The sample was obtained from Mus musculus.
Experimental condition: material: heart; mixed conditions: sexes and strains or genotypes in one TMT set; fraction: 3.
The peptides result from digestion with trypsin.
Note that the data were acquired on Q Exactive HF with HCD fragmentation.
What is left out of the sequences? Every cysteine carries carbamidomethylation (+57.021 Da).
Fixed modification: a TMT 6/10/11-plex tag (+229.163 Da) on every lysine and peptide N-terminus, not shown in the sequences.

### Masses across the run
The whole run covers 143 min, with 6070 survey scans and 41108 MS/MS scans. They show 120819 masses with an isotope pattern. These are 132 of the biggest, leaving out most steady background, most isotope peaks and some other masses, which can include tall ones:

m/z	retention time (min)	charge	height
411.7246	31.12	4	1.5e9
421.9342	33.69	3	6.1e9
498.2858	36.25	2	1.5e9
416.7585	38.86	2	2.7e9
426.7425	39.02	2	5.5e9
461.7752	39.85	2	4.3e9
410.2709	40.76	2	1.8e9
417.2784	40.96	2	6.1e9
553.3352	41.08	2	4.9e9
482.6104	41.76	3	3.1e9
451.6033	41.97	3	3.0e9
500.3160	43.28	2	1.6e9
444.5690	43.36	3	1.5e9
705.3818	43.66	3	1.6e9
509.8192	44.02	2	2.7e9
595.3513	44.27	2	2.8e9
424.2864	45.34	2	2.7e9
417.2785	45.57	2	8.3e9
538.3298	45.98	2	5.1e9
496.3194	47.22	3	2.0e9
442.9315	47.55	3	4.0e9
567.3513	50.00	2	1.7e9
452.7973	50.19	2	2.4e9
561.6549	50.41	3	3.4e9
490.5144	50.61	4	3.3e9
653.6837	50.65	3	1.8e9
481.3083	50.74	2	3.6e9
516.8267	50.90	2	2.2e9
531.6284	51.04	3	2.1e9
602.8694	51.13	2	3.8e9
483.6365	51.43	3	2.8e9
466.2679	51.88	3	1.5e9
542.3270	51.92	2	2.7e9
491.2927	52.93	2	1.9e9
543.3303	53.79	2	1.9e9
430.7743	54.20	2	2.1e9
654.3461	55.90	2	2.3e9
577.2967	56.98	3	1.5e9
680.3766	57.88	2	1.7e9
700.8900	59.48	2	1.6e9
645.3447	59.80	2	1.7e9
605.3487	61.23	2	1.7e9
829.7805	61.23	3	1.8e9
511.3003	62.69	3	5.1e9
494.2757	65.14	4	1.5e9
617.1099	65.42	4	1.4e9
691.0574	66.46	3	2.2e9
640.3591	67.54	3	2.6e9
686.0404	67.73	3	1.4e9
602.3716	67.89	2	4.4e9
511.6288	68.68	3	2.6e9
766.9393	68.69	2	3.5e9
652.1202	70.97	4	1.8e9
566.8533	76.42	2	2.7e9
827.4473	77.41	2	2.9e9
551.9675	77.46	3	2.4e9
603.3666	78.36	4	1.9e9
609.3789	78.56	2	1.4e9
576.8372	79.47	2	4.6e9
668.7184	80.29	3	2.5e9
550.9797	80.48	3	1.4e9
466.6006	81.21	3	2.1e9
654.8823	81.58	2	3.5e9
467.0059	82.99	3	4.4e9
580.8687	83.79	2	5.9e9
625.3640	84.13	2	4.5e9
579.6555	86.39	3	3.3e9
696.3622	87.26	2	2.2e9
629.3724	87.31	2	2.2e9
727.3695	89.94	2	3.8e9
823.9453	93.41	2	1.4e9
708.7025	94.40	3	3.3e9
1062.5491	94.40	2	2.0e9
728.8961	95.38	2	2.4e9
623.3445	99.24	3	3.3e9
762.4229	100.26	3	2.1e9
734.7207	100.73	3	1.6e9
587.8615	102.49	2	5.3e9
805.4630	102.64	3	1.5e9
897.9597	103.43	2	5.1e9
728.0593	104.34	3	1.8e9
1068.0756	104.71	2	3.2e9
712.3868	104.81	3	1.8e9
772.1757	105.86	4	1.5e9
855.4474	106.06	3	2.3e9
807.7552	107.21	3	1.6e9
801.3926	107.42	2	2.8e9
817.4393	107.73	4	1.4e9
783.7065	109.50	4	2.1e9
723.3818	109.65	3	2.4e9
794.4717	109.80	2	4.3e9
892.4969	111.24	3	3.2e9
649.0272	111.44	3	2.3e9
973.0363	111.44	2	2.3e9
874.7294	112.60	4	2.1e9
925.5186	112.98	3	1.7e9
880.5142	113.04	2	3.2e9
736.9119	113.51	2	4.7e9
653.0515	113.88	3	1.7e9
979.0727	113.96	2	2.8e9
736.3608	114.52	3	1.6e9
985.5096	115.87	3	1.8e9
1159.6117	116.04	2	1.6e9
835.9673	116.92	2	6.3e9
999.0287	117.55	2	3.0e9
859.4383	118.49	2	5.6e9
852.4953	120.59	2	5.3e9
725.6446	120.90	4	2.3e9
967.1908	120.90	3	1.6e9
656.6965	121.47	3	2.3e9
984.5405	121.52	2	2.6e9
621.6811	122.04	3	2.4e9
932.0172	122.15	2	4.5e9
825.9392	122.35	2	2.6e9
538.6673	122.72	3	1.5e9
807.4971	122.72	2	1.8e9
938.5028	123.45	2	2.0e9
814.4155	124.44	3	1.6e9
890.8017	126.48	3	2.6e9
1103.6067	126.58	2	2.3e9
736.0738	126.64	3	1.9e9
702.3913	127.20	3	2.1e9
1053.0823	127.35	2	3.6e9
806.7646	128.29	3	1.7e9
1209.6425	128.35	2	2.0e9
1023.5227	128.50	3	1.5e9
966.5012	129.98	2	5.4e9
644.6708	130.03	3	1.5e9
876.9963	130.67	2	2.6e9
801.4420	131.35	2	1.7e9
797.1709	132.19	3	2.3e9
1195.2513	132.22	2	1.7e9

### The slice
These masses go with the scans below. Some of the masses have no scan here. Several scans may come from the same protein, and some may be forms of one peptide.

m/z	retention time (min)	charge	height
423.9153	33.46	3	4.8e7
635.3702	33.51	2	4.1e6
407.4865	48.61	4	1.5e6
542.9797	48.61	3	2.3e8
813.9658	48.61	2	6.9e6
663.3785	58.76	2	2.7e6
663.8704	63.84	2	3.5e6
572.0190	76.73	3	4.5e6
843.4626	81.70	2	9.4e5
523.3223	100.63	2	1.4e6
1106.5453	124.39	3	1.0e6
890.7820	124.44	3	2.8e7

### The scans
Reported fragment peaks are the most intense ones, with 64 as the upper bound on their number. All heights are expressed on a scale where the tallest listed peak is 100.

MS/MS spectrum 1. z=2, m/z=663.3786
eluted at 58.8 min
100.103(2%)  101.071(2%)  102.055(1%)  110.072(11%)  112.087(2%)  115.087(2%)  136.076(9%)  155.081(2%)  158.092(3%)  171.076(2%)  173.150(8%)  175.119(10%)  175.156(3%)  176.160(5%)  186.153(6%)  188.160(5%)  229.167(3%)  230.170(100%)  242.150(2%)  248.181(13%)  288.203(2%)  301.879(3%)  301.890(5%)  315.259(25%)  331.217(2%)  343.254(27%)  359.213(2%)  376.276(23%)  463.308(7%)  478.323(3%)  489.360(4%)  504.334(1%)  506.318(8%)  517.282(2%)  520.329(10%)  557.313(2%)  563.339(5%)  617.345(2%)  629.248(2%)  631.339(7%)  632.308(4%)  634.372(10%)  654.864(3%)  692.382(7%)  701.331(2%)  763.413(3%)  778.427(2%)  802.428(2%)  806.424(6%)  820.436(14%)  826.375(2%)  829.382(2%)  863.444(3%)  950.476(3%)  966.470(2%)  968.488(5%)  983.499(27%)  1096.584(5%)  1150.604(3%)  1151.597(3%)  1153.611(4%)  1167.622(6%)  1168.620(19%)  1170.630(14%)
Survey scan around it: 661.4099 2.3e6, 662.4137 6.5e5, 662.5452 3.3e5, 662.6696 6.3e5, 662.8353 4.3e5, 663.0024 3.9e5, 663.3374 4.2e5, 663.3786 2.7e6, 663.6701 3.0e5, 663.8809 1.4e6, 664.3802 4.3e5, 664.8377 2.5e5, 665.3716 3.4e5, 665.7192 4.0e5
Peptide: IYGENGSK
Reliability: high, 99%
Lower-ranked matches: nothing close
Matched peaks: 102.06 (imm. E), 136.08 (imm. Y), 230.17 (cleaved tag), 315.26 (a1), 343.25 (b1), 376.28 (y1), 463.31 (y2), 478.32 (a2), 506.32 (b2), 520.33 (y3), 563.34 (b3), 617.35 (y4-NH3), 634.37 (y4), 654.86 (p-NH3++), 692.38 (b4), 763.41 (y5), 778.43 (a5), 802.43 (y6-H2O), 806.42 (b5), 820.44 (y6), 863.44 (b6), 950.48 (b7), 966.47 (y7-NH3), 983.50 (y7)

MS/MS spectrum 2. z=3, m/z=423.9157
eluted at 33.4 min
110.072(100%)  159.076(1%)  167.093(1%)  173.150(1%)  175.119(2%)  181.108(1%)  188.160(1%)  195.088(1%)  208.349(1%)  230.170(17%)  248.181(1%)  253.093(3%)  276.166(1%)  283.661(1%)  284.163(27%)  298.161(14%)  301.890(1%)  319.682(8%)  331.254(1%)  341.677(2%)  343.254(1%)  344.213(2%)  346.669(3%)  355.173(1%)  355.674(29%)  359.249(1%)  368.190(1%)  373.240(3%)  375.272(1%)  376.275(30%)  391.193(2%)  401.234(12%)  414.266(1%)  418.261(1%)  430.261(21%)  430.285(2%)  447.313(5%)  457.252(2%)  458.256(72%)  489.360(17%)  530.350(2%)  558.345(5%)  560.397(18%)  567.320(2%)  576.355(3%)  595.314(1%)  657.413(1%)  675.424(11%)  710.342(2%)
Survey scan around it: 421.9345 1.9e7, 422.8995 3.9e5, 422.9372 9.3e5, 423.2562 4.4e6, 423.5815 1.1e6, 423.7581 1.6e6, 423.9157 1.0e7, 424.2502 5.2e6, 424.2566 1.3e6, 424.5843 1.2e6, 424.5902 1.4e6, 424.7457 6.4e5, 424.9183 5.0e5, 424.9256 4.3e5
Peptide: GGGGHDALK
Reliability: high, 99%
Lower-ranked matches: nothing close
Matched peaks: 110.07 (imm. H), 167.09 (internal GH-CO), 195.09 (internal GH), 230.17 (cleaved tag), 253.09 (internal HD), 298.16 (b5++), 344.21 (b2), 346.67 (b6-H2O++), 355.67 (b6++), 359.25 (y1-NH3), 373.24 (a3), 376.28 (y1), 391.19 (b7++), 401.23 (b3), 430.26 (a4), 458.26 (b4), 489.36 (y2), 560.40 (y3), 567.32 (a5), 595.31 (b5), 657.41 (y4-H2O), 675.42 (y4), 710.34 (b6)

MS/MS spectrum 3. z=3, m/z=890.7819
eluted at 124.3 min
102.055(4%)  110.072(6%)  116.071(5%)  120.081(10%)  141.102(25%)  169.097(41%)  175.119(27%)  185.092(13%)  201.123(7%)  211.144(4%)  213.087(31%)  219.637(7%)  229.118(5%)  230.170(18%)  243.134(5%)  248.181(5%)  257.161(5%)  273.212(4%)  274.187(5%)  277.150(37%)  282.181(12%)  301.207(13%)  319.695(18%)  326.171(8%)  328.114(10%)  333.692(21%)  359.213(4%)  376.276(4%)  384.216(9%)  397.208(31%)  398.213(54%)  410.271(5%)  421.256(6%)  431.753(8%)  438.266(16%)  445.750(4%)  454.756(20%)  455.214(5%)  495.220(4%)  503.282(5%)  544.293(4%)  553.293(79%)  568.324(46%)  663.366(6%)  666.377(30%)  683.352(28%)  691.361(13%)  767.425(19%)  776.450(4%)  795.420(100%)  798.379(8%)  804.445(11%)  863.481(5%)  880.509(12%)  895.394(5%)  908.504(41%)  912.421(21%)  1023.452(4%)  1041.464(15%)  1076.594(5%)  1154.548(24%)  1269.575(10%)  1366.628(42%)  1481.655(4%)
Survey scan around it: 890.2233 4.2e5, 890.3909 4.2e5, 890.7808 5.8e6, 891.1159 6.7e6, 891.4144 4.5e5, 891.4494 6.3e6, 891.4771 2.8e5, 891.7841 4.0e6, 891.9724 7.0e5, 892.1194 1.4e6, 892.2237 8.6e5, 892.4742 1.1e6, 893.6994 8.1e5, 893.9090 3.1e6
Peptide: AHDLELPALDPDLENDDFFVR
Reliability: high, 99%
Lower-ranked matches: nothing close
Matched peaks: 102.06 (imm. E), 110.07 (imm. H), 120.08 (imm. F), 141.10 (internal PA-CO), 169.10 (internal PA), 175.12 (y1), 185.09 (internal DP-CO), 201.12 (internal DL-CO), 211.14 (internal LP), 213.09 (internal DP), 219.64 (b2++), 229.12 (internal DL), 230.17 (cleaved tag), 243.13 (internal LE), 257.16 (y2-NH3), 273.21 (a1), 274.19 (y2), 277.15 (b3++), 282.18 (internal LPA), 301.21 (b1), 326.17 (internal LDP), 328.11 (internal DPD), 333.69 (b4++), 397.21 (internal PALD), 398.21 (b5++), 410.27 (a2), 421.26 (y3), 438.27 (b2), 445.75 (b6-H2O++), 454.76 (b6++), 455.21 (internal PDLE), 495.22 (internal HDLE), 503.28 (b7++), 553.29 (b3), 568.32 (y4), 666.38 (b4), 683.35 (y5), 767.43 (a5), 795.42 (b5), 798.38 (y6), 880.51 (a6), 895.39 (y7-NH3), 908.50 (b6), 912.42 (y7), 1023.45 (y8-H2O), 1041.46 (y8), 1076.59 (b8), 1154.55 (y9), 1269.58 (y10), 1366.63 (y11), 1481.66 (y12)

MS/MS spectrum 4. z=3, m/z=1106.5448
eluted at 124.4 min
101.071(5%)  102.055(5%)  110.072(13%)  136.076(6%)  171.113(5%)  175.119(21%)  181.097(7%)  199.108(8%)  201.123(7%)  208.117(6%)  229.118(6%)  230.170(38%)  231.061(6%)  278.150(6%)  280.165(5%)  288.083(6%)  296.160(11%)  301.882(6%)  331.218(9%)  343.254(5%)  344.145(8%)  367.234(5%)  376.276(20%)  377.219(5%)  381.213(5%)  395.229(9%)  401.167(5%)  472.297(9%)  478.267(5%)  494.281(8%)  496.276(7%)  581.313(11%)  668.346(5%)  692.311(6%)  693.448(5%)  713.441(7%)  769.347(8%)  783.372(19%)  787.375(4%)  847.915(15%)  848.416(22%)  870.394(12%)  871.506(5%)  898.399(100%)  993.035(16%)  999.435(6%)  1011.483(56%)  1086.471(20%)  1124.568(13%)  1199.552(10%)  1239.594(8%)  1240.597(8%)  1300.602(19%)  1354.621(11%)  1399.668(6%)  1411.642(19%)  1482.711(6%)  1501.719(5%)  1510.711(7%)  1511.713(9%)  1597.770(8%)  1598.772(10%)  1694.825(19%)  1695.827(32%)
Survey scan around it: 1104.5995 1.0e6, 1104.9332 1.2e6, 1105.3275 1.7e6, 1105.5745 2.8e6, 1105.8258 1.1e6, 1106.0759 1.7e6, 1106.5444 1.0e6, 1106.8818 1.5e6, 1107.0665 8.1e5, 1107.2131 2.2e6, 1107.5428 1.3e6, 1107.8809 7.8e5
Peptide: TYSSDDILDDGVLPPTVTLSETSYQSER
Reliability: high, 99%
Lower-ranked matches: nothing close
Matched peaks: 101.07 (imm. Q), 102.06 (imm. E), 136.08 (imm. Y), 171.11 (internal PT-CO), 175.12 (y1), 181.10 (internal PT-H2O), 199.11 (internal PT), 201.12 (internal TV), 229.12 (internal DI), 230.17 (cleaved tag), 231.06 (internal DD), 278.15 (internal PPT-H2O), 288.08 (internal DDG), 296.16 (internal PPT), 331.22 (b1), 344.15 (internal DDI), 367.23 (internal GVLP), 395.23 (internal PPTV), 401.17 (internal LDDG), 494.28 (b2), 496.28 (internal PPTVT), 581.31 (b3), 668.35 (b4), 769.35 (y6), 783.37 (b5), 847.92 (y15++), 848.42 (y15++ M+1), 870.39 (y7), 898.40 (b6), 999.44 (y8), 1011.48 (b7), 1086.47 (y9), 1124.57 (b8), 1199.55 (y10), 1239.59 (b9), 1240.60 (b9 M+1), 1300.60 (y11), 1354.62 (b10), 1399.67 (y12), 1411.64 (b11), 1482.71 (y13-H2O), 1510.71 (b12), 1511.71 (b12 M+1), 1597.77 (y14), 1598.77 (y14 M+1), 1694.83 (y15), 1695.83 (y15 M+1)

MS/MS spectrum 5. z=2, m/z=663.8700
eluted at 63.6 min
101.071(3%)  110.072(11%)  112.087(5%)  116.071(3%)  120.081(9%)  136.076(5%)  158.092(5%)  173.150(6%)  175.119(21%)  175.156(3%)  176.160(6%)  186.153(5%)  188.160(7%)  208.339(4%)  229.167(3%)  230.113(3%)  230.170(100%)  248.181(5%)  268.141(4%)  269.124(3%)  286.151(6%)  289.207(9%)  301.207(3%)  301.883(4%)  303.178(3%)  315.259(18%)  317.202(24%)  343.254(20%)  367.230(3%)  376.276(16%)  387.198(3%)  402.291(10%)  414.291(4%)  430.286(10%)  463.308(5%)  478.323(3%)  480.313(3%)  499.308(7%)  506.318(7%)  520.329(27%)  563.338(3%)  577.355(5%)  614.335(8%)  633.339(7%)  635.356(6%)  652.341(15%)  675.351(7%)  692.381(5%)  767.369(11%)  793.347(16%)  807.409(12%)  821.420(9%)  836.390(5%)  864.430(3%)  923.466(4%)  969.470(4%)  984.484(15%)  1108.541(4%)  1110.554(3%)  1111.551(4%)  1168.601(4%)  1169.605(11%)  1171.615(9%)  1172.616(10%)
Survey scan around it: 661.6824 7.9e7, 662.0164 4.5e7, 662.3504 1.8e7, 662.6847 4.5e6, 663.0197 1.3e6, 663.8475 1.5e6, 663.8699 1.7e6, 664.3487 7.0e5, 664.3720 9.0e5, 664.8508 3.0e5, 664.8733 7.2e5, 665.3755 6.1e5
Compared with scan 1, the neutral mass is about 0.98 Da heavier. The peaks in common include scan 1's b1, b2, b3, b4, y1, y2 and y3. Moved by the same mass: scan 1's b5 to 807.41, b6 to 864.43, y4 to 635.36, y6 to 821.42, y7 to 984.48.
Peptide: IYGEN[Deamidated]GSK
Reliability: high, 99%
Lower-ranked matches: nothing close
Matched peaks: 136.08 (imm. Y), 230.17 (cleaved tag), 315.26 (a1), 343.25 (b1), 376.28 (y1), 463.31 (y2), 478.32 (a2), 506.32 (b2), 520.33 (y3), 563.34 (b3), 635.36 (y4), 692.38 (b4), 807.41 (b5), 821.42 (y6), 864.43 (b6), 984.48 (y7)

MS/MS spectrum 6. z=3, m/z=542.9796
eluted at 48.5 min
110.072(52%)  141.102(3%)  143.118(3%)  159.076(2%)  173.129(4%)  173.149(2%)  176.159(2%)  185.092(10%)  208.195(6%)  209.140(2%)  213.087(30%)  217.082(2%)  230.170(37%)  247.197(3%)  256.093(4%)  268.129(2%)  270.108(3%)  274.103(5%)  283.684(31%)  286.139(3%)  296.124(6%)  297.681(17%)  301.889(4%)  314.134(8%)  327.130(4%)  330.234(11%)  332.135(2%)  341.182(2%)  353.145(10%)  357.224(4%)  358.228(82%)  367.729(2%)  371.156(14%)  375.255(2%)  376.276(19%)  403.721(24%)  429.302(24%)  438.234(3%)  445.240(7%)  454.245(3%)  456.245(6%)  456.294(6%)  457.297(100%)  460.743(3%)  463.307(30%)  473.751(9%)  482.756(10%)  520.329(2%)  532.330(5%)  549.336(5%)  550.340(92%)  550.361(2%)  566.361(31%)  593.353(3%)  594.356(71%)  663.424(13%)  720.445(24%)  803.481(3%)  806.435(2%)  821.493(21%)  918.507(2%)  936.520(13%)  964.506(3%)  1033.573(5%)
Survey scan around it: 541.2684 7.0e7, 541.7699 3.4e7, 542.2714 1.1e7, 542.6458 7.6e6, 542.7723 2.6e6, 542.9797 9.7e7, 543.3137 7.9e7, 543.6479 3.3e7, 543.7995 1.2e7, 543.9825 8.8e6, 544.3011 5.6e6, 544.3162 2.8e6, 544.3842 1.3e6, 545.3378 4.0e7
Peptide: QVHPDTGISSK
Reliability: high, 99%
Lower-ranked matches: nothing close
Matched peaks: 110.07 (imm. H), 159.08 (internal TG), 185.09 (internal PD-CO), 213.09 (internal PD), 217.08 (internal DT), 230.17 (cleaved tag), 256.09 (internal DTG-H2O), 274.10 (internal DTG), 296.12 (internal PDT-H2O), 297.68 (b3++), 314.13 (internal PDT), 330.23 (a1), 358.23 (b1), 371.16 (internal PDTG), 376.28 (y1), 403.72 (b5++), 429.30 (a2), 445.24 (b6-H2O++), 454.25 (b6++), 457.30 (b2), 463.31 (y2), 473.75 (b7-H2O++), 482.76 (b7++), 532.33 (y3-H2O), 550.34 (y3), 566.36 (a3), 594.36 (b3), 663.42 (y4), 720.45 (y5), 803.48 (y6-H2O), 806.44 (b5), 821.49 (y6), 918.51 (y7-H2O), 936.52 (y7), 964.51 (b7), 1033.57 (y8)

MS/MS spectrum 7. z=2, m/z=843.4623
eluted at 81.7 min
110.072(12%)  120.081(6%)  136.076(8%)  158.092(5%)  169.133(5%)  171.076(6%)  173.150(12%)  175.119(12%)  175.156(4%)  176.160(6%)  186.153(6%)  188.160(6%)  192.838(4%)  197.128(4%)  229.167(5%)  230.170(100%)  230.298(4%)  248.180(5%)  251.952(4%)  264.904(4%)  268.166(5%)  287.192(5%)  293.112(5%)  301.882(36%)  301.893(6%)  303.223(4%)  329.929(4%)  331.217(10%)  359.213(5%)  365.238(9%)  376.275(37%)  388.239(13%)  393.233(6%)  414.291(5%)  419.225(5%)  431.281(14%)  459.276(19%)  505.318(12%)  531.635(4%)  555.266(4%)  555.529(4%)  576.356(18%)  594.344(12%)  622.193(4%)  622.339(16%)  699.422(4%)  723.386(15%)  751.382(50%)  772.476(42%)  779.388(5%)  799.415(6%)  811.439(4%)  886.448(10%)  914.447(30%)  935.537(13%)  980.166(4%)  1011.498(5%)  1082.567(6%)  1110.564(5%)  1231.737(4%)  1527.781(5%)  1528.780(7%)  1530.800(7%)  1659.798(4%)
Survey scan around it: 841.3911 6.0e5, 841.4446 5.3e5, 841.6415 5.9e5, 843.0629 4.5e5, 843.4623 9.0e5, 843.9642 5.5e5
Peptide: TGAYEYPVAEK
Reliability: high, 99%
Lower-ranked matches: nothing close
Matched peaks: 136.08 (imm. Y), 169.13 (internal PV-CO), 197.13 (internal PV), 230.17 (cleaved tag), 268.17 (internal PVA), 293.11 (internal YE), 303.22 (a1), 331.22 (b1), 376.28 (y1), 388.24 (b2), 431.28 (a3), 459.28 (b3), 505.32 (y2), 576.36 (y3), 594.34 (a4), 622.34 (b4), 723.39 (a5), 751.38 (b5), 772.48 (y5), 886.45 (a6), 914.45 (b6), 935.54 (y6), 1011.50 (b7), 1082.57 (a8), 1110.56 (b8)

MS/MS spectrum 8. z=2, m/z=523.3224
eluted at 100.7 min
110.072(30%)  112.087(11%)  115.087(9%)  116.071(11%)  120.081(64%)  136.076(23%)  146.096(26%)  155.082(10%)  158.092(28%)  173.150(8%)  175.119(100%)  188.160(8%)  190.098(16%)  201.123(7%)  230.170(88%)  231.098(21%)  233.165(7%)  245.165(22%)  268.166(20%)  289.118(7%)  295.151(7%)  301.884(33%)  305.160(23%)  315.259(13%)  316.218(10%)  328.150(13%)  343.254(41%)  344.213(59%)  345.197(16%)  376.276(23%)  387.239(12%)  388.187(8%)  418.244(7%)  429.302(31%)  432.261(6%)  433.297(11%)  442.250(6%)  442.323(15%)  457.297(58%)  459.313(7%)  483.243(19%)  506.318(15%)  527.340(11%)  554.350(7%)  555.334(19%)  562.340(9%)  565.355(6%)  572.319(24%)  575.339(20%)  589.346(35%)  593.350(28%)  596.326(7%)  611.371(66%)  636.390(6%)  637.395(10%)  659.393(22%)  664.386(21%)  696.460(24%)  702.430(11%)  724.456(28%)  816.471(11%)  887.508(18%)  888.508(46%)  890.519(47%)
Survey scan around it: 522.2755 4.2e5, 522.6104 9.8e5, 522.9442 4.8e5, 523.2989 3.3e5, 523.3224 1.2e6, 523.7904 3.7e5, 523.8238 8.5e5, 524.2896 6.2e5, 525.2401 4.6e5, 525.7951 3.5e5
Peptide: NLPGLFR
Reliability: high, 99%
Lower-ranked matches: nothing close
Matched peaks: 112.09 (imm. R-NH3), 120.08 (imm. F), 155.08 (internal PG), 158.09 (y1-NH3), 175.12 (y1), 230.17 (cleaved tag), 268.17 (internal LPG), 305.16 (y2-NH3), 316.22 (a1), 344.21 (b1), 418.24 (y3-NH3), 429.30 (a2), 457.30 (b2), 554.35 (b3), 572.32 (y5-NH3), 589.35 (y5), 611.37 (b4), 696.46 (a5), 702.43 (y6), 724.46 (b5)

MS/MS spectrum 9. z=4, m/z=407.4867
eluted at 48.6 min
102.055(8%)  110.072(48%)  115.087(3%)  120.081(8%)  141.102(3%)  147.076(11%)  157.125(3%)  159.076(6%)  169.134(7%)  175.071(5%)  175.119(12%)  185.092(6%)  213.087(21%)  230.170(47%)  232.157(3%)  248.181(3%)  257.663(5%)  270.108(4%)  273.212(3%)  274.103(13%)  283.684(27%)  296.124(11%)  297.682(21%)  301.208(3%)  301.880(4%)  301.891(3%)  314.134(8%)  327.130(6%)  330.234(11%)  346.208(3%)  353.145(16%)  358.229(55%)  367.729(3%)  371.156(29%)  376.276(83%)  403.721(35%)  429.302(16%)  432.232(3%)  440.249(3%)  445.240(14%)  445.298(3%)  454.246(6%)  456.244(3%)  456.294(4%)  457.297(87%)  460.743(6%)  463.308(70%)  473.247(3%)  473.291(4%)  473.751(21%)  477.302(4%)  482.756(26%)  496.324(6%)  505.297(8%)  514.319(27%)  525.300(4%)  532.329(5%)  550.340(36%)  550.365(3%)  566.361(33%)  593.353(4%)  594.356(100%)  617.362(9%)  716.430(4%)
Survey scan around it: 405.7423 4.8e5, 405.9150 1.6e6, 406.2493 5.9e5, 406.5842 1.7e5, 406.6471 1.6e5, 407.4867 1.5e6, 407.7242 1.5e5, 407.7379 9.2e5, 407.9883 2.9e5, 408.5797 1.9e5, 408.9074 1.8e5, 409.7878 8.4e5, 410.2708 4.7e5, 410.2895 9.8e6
The same neutral mass as scan 6, in a different charge state and at about the same time. Shared peaks include that scan's b3, b3++, b5++, b6++, b7++, y1, y2 and y3.
Peptide: QVHPDTGISSK
Reliability: high, 99%
Lower-ranked matches: nothing close
Matched peaks: 110.07 (imm. H), 147.08 (internal SS-CO), 159.08 (internal TG), 175.07 (internal SS), 185.09 (internal PD-CO), 213.09 (internal PD), 230.17 (cleaved tag), 232.16 (y2++), 274.10 (internal DTG), 296.12 (internal PDT-H2O), 297.68 (b3++), 314.13 (internal PDT), 330.23 (a1), 346.21 (b4++), 358.23 (b1), 371.16 (internal PDTG), 376.28 (y1), 403.72 (b5++), 429.30 (a2), 445.24 (b6-H2O++), 445.30 (y2-H2O), 454.25 (b6++), 457.30 (b2), 463.31 (y2), 473.75 (b7-H2O++), 482.76 (b7++), 532.33 (y3-H2O), 550.34 (y3), 566.36 (a3), 594.36 (b3)

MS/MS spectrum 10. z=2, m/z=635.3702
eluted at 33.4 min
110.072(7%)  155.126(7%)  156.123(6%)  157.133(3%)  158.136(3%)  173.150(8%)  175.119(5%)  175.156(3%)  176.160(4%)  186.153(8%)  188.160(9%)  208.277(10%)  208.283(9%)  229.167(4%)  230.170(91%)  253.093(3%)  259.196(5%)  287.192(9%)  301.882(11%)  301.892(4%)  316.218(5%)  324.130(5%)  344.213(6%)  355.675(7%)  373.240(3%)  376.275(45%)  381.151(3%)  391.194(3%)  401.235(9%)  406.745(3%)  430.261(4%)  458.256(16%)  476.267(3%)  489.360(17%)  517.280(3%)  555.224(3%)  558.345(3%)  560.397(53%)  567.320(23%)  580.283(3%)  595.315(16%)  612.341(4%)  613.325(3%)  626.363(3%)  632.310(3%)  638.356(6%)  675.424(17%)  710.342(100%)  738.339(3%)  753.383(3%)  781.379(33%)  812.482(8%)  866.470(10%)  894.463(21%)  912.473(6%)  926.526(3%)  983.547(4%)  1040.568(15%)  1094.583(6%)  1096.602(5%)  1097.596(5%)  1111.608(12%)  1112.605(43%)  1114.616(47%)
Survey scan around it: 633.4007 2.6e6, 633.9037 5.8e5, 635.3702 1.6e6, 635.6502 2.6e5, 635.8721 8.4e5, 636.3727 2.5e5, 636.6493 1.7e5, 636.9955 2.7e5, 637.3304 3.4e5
Same neutral mass as scan 2, at another charge and at about the same time. The peaks in common include scan 2's b5, b6, b6++, b7++, y1, y2, y3 and y4.
Peptide: GGGGHDALK
Reliability: high, 99%
Lower-ranked matches: nothing close
Matched peaks: 110.07 (imm. H), 230.17 (cleaved tag), 253.09 (internal HD), 259.20 (a1), 287.19 (b1), 316.22 (a2), 324.13 (internal HDA), 344.21 (b2), 355.68 (b6++), 373.24 (a3), 376.28 (y1), 381.15 (internal GHDA), 391.19 (b7++), 401.24 (b3), 406.75 (y5++), 430.26 (a4), 458.26 (b4), 489.36 (y2), 560.40 (y3), 567.32 (a5), 595.32 (b5), 626.36 (p-H2O++), 675.42 (y4), 710.34 (b6), 753.38 (a7), 781.38 (b7), 812.48 (y5), 866.47 (a8), 894.46 (b8), 926.53 (y7), 983.55 (y8)

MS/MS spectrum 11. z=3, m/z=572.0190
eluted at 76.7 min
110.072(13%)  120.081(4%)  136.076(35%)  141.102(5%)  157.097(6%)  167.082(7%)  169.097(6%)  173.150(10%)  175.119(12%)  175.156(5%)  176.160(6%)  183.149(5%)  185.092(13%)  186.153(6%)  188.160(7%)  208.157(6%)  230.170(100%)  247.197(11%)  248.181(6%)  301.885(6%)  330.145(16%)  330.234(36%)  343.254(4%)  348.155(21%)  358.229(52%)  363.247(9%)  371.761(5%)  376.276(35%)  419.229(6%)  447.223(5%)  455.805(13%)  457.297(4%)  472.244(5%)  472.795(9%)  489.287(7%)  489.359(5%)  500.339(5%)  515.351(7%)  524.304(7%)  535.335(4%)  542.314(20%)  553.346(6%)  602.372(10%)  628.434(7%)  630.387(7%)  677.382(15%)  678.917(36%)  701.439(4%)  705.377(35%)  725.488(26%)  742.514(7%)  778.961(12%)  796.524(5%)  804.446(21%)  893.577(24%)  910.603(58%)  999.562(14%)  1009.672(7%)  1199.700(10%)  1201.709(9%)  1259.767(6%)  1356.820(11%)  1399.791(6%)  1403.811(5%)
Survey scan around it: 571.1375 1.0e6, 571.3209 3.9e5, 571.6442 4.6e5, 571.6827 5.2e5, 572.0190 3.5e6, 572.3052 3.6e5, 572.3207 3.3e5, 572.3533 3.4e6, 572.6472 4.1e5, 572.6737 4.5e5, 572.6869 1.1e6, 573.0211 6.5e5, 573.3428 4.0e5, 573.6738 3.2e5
Peptide: QPSYVPAPLRK
Reliability: high, 99%
Lower-ranked matches: nothing close
Matched peaks: 136.08 (imm. Y), 141.10 (internal PA-CO), 157.10 (internal PS-CO), 167.08 (internal PS-H2O), 169.10 (internal PA), 185.09 (internal PS), 230.17 (cleaved tag), 330.15 (internal PSY-H2O), 330.23 (a1), 348.16 (internal PSY), 358.23 (b1), 363.25 (y4-NH3++), 371.76 (y4++), 376.28 (y1), 447.22 (internal PSYV), 455.81 (y6++), 515.35 (y2-NH3), 524.30 (b3-H2O), 535.34 (internal PAPLR), 542.31 (b3), 628.43 (y3-NH3), 630.39 (y9++), 677.38 (a4), 678.92 (y10++), 705.38 (b4), 725.49 (y4-NH3), 742.51 (y4), 796.52 (y5-NH3), 804.45 (b5), 893.58 (y6-NH3), 910.60 (y6), 1009.67 (y7), 1259.77 (y9), 1356.82 (y10)

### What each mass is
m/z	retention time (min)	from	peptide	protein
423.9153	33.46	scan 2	GGGGHDALK	Fbn1
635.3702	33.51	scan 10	GGGGHDALK	Fbn1
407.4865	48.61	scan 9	QVHPDTGISSK	H2bc4 (or a close relative)
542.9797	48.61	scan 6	QVHPDTGISSK	H2bc4 (or a close relative)
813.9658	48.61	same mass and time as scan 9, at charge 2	QVHPDTGISSK	H2bc4 (or a close relative)
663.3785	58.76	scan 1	IYGENGSK	Lmo7
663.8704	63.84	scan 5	IYGEN[Deamidated]GSK	Lmo7
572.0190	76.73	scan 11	QPSYVPAPLRK	Lmo7
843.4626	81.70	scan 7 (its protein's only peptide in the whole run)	TGAYEYPVAEK	Gja5 (rests on one peptide)
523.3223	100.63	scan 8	NLPGLFR	Fbn1
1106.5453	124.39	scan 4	TYSSDDILDDGVLPPTVTLSETSYQSER	Lmo7
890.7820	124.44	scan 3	AHDLELPALDPDLENDDFFVR	Lmo7

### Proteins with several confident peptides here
- Scans 1, 3, 4, 5 and 11: 4 peptides of LIM domain only 7 (Lmo7, A0AAQ4VMW3). These scans cover residues 268-278, 446-466, 644-651 and 749-776 of its 1713 residues.
- Scans 2, 8 and 10: 2 peptides of Fibrillin-1 (Fbn1, Q61554). These scans cover residues 46-54 and 1465-1471 of its 2873 residues.